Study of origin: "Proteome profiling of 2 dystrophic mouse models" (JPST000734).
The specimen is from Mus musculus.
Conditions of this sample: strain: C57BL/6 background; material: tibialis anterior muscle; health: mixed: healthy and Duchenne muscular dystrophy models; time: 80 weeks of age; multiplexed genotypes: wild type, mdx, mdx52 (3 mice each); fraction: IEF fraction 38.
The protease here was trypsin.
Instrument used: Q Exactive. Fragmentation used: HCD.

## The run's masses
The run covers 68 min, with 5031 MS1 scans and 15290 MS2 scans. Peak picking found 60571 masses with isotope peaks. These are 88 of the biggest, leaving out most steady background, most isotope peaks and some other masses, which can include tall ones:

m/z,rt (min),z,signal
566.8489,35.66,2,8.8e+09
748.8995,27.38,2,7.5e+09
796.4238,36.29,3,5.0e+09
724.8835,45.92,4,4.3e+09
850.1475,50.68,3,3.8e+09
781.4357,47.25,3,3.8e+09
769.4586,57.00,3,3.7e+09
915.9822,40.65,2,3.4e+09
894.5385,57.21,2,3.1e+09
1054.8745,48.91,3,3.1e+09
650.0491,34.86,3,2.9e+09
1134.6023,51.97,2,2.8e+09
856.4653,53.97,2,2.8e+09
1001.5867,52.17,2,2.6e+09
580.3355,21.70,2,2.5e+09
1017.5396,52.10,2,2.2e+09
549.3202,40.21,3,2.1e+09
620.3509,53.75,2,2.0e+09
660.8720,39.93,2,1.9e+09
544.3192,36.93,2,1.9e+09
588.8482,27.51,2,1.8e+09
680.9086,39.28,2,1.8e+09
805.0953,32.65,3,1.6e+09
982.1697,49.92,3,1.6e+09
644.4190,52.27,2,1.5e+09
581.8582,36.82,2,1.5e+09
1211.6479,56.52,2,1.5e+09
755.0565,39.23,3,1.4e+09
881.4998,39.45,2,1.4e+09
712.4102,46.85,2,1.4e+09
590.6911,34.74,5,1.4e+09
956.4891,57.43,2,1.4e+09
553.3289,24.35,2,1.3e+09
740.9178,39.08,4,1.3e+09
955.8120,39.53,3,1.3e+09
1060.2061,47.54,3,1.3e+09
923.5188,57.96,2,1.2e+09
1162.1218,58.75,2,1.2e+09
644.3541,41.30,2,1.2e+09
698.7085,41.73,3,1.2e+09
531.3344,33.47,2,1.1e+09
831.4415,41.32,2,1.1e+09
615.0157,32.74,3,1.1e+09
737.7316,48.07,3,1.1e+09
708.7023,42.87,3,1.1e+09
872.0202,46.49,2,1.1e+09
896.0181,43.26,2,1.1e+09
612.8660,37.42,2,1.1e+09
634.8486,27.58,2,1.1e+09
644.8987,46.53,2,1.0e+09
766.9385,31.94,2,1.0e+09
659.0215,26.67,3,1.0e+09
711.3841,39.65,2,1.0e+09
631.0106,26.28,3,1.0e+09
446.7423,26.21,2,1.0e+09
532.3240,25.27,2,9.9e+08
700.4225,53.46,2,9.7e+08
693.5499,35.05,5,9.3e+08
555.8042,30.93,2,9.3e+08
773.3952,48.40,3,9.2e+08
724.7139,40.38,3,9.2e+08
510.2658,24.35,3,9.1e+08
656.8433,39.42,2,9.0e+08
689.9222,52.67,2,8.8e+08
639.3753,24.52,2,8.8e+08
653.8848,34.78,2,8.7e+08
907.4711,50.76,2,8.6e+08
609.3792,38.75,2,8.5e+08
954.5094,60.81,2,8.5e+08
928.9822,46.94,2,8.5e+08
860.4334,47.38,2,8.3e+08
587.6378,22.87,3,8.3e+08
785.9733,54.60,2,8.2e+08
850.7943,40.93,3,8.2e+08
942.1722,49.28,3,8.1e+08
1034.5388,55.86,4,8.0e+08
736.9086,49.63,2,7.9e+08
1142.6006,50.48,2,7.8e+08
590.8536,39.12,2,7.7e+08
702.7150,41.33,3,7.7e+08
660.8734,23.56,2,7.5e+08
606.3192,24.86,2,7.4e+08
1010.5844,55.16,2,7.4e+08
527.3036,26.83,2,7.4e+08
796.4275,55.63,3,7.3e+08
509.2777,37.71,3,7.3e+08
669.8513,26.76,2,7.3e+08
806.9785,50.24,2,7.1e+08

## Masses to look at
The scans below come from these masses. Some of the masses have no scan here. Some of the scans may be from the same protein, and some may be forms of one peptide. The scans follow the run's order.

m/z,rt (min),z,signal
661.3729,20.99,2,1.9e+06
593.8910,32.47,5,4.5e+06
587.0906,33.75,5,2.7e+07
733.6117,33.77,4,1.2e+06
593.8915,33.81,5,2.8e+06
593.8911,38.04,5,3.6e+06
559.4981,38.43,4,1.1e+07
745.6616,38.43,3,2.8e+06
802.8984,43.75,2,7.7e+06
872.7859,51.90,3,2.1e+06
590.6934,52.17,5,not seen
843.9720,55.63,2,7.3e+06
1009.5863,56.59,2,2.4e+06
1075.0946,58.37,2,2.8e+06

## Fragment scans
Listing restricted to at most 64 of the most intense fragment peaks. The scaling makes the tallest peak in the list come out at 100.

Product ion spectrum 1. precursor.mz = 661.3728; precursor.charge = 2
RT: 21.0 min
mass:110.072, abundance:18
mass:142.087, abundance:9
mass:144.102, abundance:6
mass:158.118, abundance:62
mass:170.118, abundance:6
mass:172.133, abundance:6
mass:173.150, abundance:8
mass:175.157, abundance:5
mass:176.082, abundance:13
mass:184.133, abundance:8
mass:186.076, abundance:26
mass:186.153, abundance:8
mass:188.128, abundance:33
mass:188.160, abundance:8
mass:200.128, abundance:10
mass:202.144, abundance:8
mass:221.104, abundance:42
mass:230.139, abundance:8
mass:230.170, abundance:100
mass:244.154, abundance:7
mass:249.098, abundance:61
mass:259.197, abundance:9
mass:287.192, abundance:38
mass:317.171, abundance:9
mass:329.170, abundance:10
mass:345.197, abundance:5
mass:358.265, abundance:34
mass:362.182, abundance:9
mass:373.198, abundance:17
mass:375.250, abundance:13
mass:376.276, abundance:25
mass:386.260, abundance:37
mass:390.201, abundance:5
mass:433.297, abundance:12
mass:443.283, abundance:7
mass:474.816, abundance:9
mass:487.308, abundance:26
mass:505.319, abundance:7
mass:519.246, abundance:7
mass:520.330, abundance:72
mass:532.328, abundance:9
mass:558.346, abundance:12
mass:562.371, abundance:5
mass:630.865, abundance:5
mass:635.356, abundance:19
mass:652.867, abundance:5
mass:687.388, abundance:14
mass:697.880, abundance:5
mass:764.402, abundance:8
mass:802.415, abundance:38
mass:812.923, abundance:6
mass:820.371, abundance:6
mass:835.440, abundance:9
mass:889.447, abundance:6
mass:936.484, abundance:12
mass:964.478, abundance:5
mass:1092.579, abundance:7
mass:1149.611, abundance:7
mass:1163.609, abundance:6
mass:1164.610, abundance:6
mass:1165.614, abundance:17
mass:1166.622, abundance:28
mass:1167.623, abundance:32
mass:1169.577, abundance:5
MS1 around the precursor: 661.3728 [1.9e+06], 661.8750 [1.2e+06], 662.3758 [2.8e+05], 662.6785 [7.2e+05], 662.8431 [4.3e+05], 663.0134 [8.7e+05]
Peak assignments:
y1	376.276
y2	433.297
y3	520.330
y4	635.356
y5	764.402
y6	835.440
y7	936.484
b1	287.192
b2	386.260
b3	487.308
b4	558.346
b5	687.388
b6	802.415
b7	889.447
a1	259.197
a2	358.265
whole tag	230.170
Top hit: (+229.16)-GVTAEDSGK(+229.16), probability 99%

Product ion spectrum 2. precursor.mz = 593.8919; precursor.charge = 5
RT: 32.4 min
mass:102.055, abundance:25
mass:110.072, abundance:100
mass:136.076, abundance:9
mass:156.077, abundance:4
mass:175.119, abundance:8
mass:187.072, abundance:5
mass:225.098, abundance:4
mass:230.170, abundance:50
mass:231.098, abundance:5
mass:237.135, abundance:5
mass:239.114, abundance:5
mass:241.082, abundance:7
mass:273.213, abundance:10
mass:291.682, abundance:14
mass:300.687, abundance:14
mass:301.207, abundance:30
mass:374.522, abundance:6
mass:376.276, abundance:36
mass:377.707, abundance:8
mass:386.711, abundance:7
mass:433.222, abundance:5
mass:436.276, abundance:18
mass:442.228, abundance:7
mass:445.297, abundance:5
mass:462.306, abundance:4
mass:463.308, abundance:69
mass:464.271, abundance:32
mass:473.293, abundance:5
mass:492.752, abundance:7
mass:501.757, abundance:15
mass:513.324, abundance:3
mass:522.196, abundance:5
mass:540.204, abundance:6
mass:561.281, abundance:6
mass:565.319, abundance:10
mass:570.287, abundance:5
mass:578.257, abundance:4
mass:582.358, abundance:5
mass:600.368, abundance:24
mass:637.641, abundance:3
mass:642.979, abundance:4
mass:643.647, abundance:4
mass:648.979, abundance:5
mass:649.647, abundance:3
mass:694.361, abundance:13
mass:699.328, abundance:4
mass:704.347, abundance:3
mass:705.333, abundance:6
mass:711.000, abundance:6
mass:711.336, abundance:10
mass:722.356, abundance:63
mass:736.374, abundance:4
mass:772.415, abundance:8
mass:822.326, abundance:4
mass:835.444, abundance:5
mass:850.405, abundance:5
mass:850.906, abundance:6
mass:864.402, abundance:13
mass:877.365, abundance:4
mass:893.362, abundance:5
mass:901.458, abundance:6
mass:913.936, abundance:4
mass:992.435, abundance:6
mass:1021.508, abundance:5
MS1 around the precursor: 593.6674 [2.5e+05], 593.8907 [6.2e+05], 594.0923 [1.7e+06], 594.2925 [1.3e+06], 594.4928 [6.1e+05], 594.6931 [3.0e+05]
Peak assignments: no ion series assigned
Top hit: unidentified

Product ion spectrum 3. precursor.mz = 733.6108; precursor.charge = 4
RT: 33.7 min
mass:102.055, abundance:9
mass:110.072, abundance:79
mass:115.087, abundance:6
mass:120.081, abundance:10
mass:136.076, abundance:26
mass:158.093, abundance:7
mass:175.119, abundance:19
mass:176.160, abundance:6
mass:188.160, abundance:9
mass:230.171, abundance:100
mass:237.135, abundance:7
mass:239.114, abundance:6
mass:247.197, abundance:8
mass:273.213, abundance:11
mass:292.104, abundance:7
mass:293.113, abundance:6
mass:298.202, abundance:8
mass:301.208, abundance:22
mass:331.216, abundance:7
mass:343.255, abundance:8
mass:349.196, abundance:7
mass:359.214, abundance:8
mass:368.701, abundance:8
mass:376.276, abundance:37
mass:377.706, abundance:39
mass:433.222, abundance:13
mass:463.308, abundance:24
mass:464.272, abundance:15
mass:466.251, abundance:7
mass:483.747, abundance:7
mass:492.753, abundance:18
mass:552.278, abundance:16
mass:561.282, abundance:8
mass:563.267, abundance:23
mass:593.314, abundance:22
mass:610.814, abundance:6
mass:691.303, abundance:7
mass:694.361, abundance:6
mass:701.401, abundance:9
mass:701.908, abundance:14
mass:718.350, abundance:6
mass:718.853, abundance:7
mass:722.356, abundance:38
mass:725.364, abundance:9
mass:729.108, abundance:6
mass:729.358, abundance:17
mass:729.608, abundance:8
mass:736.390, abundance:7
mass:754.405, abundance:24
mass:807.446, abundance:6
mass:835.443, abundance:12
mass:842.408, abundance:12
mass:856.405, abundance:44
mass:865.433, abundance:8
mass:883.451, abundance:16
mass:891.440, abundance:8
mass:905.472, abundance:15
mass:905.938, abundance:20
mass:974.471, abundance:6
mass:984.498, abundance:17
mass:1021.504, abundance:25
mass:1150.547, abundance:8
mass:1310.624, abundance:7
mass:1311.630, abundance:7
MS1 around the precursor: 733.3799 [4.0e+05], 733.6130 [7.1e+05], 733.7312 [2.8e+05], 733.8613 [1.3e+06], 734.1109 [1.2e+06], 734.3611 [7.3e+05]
Peak assignments:
y1	376.276
y2	463.308
y4^2+	349.196
y5	754.405
y5^2+	377.706
y6	883.451
y7	984.498
y7^2+	492.753
y8^2+	561.282
y9^2+	610.814
y13^2+	891.440
b1	301.208
b2	464.272
b3	593.314
b4	722.356
b5	835.443
b7	1021.504
b8	1150.547
b10^2+	718.350
b12^2+	856.405
b13^2+	905.938
b14^2+	974.471
y5-18	736.390
y5-18^2+	368.701
y6-18	865.433
y6-18^2+	433.222
y7-18^2+	483.747
y8-18^2+	552.278
a1	273.213
a4	694.361
a5	807.446
prec-18^4+	729.108
prec-17^4+	729.358
int(VH)	237.135
int(HT)	239.114
int(GD(-18.01)H)	292.104
int(YE)	293.113
imm. E	102.055
imm. H	110.072
imm. F	120.081
imm. Y	136.076
whole tag	230.171
b10^2+ isotope	718.853
prec-17^4+ isotope	729.608
Top hit: (+229.16)-AYEEIADEERFEVHTEGD(-18.01)HSK(+229.16), probability 85%

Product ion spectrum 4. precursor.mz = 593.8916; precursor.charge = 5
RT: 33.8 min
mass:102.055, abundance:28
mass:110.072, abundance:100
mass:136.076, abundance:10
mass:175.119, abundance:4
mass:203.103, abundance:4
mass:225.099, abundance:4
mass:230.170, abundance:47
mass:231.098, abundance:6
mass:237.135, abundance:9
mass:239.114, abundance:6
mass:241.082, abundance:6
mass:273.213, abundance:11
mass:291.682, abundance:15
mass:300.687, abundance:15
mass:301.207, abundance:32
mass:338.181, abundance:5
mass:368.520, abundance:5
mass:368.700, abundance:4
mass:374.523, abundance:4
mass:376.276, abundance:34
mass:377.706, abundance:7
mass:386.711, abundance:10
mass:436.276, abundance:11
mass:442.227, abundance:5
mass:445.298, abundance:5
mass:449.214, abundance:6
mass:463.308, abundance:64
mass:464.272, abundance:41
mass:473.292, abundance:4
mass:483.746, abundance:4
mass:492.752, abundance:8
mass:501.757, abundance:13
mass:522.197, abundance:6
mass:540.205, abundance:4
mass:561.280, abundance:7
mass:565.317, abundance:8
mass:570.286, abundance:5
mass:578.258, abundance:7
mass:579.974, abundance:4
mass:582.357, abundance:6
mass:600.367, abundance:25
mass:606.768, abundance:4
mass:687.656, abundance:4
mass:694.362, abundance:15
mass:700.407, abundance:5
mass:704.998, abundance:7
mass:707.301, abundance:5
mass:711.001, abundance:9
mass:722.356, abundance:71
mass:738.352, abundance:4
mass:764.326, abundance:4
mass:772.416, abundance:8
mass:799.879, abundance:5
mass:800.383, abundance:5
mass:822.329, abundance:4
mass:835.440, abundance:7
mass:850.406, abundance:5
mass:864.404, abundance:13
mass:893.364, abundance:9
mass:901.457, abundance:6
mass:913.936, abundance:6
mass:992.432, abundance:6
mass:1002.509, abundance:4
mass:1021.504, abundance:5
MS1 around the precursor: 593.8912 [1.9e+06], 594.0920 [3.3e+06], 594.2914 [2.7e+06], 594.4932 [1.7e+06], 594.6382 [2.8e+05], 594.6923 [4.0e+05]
Peak assignments: no ion series assigned
Top hit: no confident match

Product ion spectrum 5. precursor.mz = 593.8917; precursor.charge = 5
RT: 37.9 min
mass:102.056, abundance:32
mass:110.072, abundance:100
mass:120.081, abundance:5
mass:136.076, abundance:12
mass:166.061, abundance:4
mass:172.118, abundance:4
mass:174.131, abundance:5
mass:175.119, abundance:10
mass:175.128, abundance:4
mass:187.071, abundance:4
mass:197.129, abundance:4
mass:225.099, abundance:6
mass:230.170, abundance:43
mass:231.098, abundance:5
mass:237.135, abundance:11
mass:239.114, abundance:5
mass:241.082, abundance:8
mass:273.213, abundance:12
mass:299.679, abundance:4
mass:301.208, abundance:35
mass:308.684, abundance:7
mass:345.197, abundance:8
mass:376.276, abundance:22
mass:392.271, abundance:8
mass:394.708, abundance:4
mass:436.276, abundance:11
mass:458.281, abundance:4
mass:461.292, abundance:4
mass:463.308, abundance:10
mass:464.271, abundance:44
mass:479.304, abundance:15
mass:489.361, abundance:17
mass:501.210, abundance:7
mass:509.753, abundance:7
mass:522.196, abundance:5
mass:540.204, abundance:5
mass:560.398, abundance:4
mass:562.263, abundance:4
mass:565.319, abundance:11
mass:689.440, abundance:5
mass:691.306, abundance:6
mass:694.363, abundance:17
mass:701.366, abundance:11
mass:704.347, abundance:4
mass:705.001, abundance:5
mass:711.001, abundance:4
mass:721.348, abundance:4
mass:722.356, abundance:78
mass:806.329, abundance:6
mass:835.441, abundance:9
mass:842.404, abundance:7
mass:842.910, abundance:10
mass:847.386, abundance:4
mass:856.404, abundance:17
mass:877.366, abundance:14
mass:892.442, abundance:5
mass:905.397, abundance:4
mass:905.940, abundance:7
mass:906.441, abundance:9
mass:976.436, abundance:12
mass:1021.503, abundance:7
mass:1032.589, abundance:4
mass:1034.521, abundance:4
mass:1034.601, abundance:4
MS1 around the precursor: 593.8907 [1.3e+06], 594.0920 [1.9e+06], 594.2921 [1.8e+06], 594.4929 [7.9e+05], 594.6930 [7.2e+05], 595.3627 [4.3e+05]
Relative to scan 3, this peptide measures about 34.01 Da heavier. Recurring here: that scan's b2, b4, b5, b7, b12^2+, b13^2+, y1 and y2. Shifted by that mass, divided by the ion's charge: scan 3's y5^2+ to 394.708, y7^2+ to 509.753.
Peak assignments:
y1	376.276
y2	463.308
y3^2+	308.684
y5^2+	394.708
y7^2+	509.753
y16^3+	711.001
b1	301.208
b2	464.271
b4	722.356
b5	835.441
b7	1021.503
b12^2+	856.404
b13^2+	905.940
y3-18^2+	299.679
b4-18	704.347
a1	273.213
a2	436.276
a3	565.319
a4	694.363
int(AD)	187.071
int(TE)	231.098
int(VH)	237.135
int(HT)	239.114
int(EERF)	562.263
imm. E	102.056
imm. H	110.072
imm. F	120.081
imm. Y	136.076
whole tag	230.170
b13^2+ isotope	906.441
Top hit: (+229.16)-AYEEIADEERFEVHTEGDH(+15.99)SK(+229.16), probability 60%

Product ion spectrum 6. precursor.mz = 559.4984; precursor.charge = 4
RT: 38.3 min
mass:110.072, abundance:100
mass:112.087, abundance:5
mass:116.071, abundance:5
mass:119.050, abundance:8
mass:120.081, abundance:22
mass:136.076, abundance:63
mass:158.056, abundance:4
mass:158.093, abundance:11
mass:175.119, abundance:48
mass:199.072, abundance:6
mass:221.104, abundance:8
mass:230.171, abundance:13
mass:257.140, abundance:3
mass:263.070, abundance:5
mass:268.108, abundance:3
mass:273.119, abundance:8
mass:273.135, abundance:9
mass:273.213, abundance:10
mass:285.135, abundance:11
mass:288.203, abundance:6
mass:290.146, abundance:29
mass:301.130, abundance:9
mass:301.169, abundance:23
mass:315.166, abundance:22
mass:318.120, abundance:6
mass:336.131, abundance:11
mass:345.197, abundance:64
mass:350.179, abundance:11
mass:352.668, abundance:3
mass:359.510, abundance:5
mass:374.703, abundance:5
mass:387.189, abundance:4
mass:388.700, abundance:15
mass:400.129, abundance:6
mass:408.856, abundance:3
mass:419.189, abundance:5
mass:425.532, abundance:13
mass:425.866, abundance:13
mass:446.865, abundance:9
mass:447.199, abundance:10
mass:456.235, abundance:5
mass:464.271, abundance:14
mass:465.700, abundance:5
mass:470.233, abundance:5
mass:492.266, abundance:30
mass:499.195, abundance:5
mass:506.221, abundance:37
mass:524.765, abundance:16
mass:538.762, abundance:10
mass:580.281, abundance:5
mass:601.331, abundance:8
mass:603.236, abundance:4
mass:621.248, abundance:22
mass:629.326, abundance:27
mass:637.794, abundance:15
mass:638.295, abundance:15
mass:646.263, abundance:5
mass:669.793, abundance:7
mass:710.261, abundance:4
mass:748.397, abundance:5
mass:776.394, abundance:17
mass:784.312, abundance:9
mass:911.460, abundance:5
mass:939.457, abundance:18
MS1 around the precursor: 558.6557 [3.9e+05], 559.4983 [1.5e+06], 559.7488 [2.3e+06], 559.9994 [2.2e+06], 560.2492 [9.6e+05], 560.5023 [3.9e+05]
Peak assignments:
y1	175.119
y2	290.146
y3	419.189
y4	506.221
y5	621.248
y6	784.312
b1	345.197
b2	492.266
b3	629.326
b3^2+	315.166
b4	776.394
b4^2+	388.700
b5	939.457
b5^2+	470.233
b6^2+	538.762
b6^3+	359.510
b8^2+	669.793
b8^3+	446.865
y1-17	158.093
y2-17	273.119
y5-18	603.236
a2	464.271
a3	601.331
a4	748.397
a5	911.460
int(FH-28)	257.140
int(M(+15.99)D)	263.070
int(YH-28)	273.135
int(FH)	285.135
int(YH)	301.130
int(HM(+15.99)D)	400.129
imm. H	110.072
imm. R-17	112.087
imm. F	120.081
imm. Y	136.076
whole tag	230.171
b8^3+ isotope	447.199
Top hit: (+229.16)-DFHFYHM(+15.99)DLYDSEDR, probability 99%

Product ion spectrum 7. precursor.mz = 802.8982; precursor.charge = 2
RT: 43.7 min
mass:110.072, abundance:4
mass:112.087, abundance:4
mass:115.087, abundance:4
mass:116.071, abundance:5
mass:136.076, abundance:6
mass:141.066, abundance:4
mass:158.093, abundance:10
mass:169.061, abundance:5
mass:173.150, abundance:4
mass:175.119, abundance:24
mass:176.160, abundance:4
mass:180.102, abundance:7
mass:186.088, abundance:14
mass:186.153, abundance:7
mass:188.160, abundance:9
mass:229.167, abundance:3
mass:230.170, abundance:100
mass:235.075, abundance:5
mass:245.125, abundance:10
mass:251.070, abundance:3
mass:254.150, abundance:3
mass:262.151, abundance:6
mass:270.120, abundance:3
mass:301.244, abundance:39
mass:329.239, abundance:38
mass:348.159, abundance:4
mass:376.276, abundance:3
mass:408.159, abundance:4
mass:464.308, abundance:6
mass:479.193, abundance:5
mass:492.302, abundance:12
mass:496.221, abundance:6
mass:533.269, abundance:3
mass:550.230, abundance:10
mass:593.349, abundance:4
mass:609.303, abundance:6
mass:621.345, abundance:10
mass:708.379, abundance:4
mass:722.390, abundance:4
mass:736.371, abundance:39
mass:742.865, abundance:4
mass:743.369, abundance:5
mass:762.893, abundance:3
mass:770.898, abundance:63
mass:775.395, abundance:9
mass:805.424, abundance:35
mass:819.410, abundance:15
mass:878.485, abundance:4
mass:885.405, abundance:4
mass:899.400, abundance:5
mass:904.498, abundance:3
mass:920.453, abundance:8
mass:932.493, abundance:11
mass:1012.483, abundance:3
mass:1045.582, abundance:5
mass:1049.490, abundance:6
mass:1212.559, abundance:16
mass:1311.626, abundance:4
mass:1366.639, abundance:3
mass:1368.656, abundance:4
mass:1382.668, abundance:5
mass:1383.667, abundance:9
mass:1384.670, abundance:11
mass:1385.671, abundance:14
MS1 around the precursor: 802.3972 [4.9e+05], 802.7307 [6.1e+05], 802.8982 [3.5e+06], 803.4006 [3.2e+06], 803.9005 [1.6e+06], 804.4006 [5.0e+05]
Peak assignments:
y1	175.119
y2	262.151
y4	496.221
y5	609.303
y6	722.390
b1	329.239
b2	492.302
b3	621.345
b4	736.371
y1-17	158.093
y2-17	245.125
y3-17	408.159
y4-17	479.193
y7-64	805.424
y8-64	920.453
y9-64	1049.490
y10-64	1212.559
b5-64	819.410
b6-64	932.493
b7-64	1045.582
a1	301.244
a2	464.308
a3	593.349
a4	708.379
prec-64^2+	770.898
int(LAM(+31.99))	348.159
imm. R-17	112.087
imm. Y	136.076
whole tag	230.170
Top hit: (+229.16)-VYEDM(+15.99)ILAM(+31.99)SR, probability 90%

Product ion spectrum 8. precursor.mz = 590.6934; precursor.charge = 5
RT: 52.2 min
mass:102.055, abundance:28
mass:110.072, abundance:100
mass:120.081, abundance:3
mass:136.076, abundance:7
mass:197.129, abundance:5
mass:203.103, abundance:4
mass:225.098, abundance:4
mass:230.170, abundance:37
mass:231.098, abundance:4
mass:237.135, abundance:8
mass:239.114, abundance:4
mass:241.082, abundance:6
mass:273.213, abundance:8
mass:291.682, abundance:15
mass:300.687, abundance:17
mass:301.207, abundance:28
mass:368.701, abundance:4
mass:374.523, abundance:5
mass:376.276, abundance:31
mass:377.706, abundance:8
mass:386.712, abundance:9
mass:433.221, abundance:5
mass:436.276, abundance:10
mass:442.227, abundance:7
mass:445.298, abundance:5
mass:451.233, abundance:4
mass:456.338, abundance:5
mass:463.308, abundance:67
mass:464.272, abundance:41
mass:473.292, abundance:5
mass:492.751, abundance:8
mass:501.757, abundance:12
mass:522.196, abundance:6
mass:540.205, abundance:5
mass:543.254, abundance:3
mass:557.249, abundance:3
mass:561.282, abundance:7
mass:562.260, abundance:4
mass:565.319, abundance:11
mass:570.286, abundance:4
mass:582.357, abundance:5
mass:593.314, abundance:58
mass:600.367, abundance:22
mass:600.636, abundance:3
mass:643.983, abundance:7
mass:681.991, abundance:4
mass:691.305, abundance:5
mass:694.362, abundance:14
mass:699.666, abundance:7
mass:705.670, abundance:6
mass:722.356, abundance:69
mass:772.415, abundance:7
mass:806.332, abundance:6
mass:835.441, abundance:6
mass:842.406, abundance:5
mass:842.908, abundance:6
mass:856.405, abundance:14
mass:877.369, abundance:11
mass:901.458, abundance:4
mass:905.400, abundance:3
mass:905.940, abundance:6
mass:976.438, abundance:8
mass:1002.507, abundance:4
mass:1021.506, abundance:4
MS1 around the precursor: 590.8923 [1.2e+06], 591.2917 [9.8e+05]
Compared with scan 3, the neutral mass is about 18.02 Da heavier. Shared peaks include that scan's b3, b4, b5, b7, b12^2+, b13^2+, y1 and y2. Moved by the same mass, divided by the ion's charge: scan 3's y5 to 772.415, y5^2+ to 386.712, y6 to 901.458, y7 to 1002.507, y7^2+ to 501.757.
Peak assignments:
y1	376.276
y2	463.308
y3	600.367
y3^2+	300.687
y5	772.415
y5^2+	386.712
y6	901.458
y6^2+	451.233
y7	1002.507
y7^2+	501.757
y8^2+	570.286
y13^3+	600.636
y15^3+	681.991
y16^3+	705.670
b1	301.207
b2	464.272
b3	593.314
b4	722.356
b5	835.441
b7	1021.506
b12^2+	856.405
b13^2+	905.940
y2-18	445.298
y3-18	582.357
y3-18^2+	291.682
y5-18^2+	377.706
y6-18^2+	442.227
y7-18^2+	492.751
y8-18^2+	561.282
a1	273.213
a2	436.276
a3	565.319
a4	694.362
int(TE-28)	203.103
int(HS)	225.098
int(TE)	231.098
int(VH)	237.135
int(HT)	239.114
int(ERF)	433.221
int(EERF)	562.260
imm. E	102.055
imm. H	110.072
imm. F	120.081
imm. Y	136.076
whole tag	230.170
Top hit: (+229.16)-AYEEIADEERFEVHTEGDHSK(+229.16), probability 99%

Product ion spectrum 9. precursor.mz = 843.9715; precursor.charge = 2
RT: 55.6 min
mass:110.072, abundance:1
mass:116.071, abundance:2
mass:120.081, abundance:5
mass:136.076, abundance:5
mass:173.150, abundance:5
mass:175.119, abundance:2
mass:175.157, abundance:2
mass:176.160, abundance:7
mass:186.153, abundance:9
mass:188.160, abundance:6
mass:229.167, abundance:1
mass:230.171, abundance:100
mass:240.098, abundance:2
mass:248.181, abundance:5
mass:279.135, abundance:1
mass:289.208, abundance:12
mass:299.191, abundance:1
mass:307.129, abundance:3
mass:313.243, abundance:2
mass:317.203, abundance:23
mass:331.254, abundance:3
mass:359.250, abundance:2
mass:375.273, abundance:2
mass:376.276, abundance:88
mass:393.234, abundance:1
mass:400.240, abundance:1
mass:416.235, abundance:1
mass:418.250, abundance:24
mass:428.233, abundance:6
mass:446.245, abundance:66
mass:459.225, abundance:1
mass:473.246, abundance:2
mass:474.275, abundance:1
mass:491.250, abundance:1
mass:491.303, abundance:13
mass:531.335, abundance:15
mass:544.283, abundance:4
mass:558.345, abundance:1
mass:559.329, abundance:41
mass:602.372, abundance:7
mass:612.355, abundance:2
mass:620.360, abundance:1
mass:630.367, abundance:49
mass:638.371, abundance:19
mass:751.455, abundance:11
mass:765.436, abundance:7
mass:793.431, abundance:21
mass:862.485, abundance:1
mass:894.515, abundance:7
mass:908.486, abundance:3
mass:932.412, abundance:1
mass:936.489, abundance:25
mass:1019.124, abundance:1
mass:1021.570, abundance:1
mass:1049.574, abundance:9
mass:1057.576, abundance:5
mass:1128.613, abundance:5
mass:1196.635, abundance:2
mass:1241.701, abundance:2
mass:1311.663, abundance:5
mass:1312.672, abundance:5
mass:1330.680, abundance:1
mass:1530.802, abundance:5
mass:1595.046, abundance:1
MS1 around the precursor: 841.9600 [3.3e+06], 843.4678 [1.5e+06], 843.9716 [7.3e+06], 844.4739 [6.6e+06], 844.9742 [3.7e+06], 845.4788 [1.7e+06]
Peak assignments:
y1	376.276
y2	491.303
y3	638.371
y4	751.455
y5	894.515
y6	1057.576
y7	1128.613
y8	1241.701
b1	317.203
b2	446.245
b3	559.329
b4	630.367
b5	793.431
b6	936.489
b7	1049.574
b8	1196.635
b9	1311.663
y1-17	359.250
y2-17	474.275
y3-18	620.360
b2-18	428.233
b4-18	612.355
a1	289.208
a2	418.250
a3	531.335
a4	602.372
a5	765.436
int(YE(+14.02)-28)	279.135
int(YE(+14.02))	307.129
int(LAYE(+14.02))	491.250
imm. F	120.081
imm. Y	136.076
whole tag	230.171
b9 isotope	1312.672
Top hit: (+229.16)-SELAYE(+14.02)IFDK(+229.16), probability 90%

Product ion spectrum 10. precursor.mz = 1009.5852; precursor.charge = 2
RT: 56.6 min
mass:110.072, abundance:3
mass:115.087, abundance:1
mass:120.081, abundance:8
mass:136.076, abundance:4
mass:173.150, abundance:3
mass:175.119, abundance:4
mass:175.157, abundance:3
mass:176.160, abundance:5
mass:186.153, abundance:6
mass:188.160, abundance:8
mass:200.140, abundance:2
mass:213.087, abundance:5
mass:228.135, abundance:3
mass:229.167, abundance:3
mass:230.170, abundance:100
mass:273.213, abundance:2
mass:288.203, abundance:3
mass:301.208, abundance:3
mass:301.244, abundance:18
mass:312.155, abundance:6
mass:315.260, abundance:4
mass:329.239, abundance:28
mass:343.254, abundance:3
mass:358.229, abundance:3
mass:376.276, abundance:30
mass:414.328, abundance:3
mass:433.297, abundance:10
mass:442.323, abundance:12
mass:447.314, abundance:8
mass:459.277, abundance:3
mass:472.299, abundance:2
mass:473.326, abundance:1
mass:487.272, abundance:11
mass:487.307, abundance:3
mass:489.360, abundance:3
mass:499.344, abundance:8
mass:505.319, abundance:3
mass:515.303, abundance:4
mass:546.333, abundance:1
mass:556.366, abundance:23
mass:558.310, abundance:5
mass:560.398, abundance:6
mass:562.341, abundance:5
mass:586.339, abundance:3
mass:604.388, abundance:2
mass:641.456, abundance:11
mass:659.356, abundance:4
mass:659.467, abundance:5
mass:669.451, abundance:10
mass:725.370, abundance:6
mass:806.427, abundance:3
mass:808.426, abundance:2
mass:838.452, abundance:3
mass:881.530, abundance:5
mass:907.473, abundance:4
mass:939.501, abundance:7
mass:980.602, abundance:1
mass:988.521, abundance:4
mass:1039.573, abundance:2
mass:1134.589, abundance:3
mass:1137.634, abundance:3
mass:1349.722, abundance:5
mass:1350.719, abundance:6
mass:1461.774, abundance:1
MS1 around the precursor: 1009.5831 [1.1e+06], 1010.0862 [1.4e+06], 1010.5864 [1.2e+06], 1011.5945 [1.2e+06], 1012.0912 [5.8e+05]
Peak assignments:
y1	376.276
y2	433.297
y3	562.341
y4	725.370
y5	838.452
y6	939.501
y8	1137.634
y10	1349.722
b1	329.239
b2	442.323
b3	499.344
b4	556.366
b5	669.451
b7	881.530
b8	980.602
a1	301.244
a2	414.328
a5	641.456
int(IGG)	228.135
int(PDV)	312.155
whole tag	230.170
y10 isotope	1350.719
Top hit: (+229.16)-VIGGLPDVVTIM(+31.99)EGK(+229.16), probability 90%

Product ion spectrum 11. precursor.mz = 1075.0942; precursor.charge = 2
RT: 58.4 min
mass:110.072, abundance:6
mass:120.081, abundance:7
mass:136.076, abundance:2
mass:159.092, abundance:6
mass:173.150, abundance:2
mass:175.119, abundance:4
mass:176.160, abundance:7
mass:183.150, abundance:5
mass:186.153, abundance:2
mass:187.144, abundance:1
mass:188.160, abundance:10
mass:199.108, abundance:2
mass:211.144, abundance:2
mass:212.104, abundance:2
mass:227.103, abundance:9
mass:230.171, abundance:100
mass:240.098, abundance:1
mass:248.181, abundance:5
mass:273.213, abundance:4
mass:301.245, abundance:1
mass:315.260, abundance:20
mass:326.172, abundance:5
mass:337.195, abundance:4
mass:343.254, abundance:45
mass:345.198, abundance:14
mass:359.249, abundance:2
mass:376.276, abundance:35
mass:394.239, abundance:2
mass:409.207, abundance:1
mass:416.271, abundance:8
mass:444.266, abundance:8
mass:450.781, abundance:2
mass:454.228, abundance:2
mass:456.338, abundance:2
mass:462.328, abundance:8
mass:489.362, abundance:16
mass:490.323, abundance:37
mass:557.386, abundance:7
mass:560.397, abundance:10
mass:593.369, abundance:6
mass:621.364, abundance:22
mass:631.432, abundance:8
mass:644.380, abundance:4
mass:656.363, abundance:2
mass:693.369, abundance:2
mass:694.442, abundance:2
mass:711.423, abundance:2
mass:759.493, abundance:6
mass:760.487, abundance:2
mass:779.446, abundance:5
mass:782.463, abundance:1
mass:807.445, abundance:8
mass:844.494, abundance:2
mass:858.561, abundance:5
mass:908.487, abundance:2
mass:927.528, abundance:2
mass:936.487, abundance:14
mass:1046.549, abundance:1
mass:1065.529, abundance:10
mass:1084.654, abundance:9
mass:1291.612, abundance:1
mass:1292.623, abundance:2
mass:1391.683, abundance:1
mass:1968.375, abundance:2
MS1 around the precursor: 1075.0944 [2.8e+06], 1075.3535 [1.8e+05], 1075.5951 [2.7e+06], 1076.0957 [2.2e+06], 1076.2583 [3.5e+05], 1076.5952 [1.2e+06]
Peak assignments:
y1	376.276
y2	489.362
y3	560.397
y4	631.432
y5	759.493
y6	858.561
y8	1084.654
b1	343.254
b2	490.323
b3	621.364
b4	807.445
b5	936.487
b6	1065.529
y1-17	359.249
a1	315.260
a2	462.328
a3	593.369
a4	779.446
a5	908.487
int(EP-28)	199.108
int(EP)	227.103
int(PEV)	326.172
int(PEVQ)	454.228
imm. F	120.081
imm. W	159.092
whole tag	230.171
Top hit: (+229.16)-LFMWEEPEVQAALK(+229.16), probability 99%

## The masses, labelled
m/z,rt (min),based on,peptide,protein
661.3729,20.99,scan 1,(+229.16)-GVTAEDSGK(+229.16),Myom2
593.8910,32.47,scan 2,unknown,-
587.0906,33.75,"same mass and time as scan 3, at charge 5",(+229.16)-AYEEIADEERFEVHTEGD(-18.01)HSK(+229.16),Myom2
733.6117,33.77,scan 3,(+229.16)-AYEEIADEERFEVHTEGD(-18.01)HSK(+229.16),Myom2
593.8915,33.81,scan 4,unknown,-
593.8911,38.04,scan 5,(+229.16)-AYEEIADEERFEVHTEGDH(+15.99)SK(+229.16) (uncertain),"Myom2, if the peptide is right"
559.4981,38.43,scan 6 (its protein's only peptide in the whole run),(+229.16)-DFHFYHM(+15.99)DLYDSEDR,Fsd2 (rests on one peptide)
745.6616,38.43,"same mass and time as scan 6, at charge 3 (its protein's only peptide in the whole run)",(+229.16)-DFHFYHM(+15.99)DLYDSEDR,Fsd2 (rests on one peptide)
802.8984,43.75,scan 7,(+229.16)-VYEDM(+15.99)ILAM(+31.99)SR,Myom2
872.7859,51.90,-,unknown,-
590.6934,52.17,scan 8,(+229.16)-AYEEIADEERFEVHTEGDHSK(+229.16),Myom2
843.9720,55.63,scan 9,(+229.16)-SELAYE(+14.02)IFDK(+229.16),Myom2
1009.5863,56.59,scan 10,(+229.16)-VIGGLPDVVTIM(+31.99)EGK(+229.16),Myom2
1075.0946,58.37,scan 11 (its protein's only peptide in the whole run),(+229.16)-LFMWEEPEVQAALK(+229.16),Apobec2 (rests on one peptide)

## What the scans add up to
- Scans 1, 3, 7, 8, 9 and 10: 5 peptides of Myomesin 2 (Myom2, Q14BI5). These scans cover residues 946-966, 1020-1029, 1219-1229, 1346-1360 and 1407-1415 of its 1463 residues. Scan 5 may belong here too.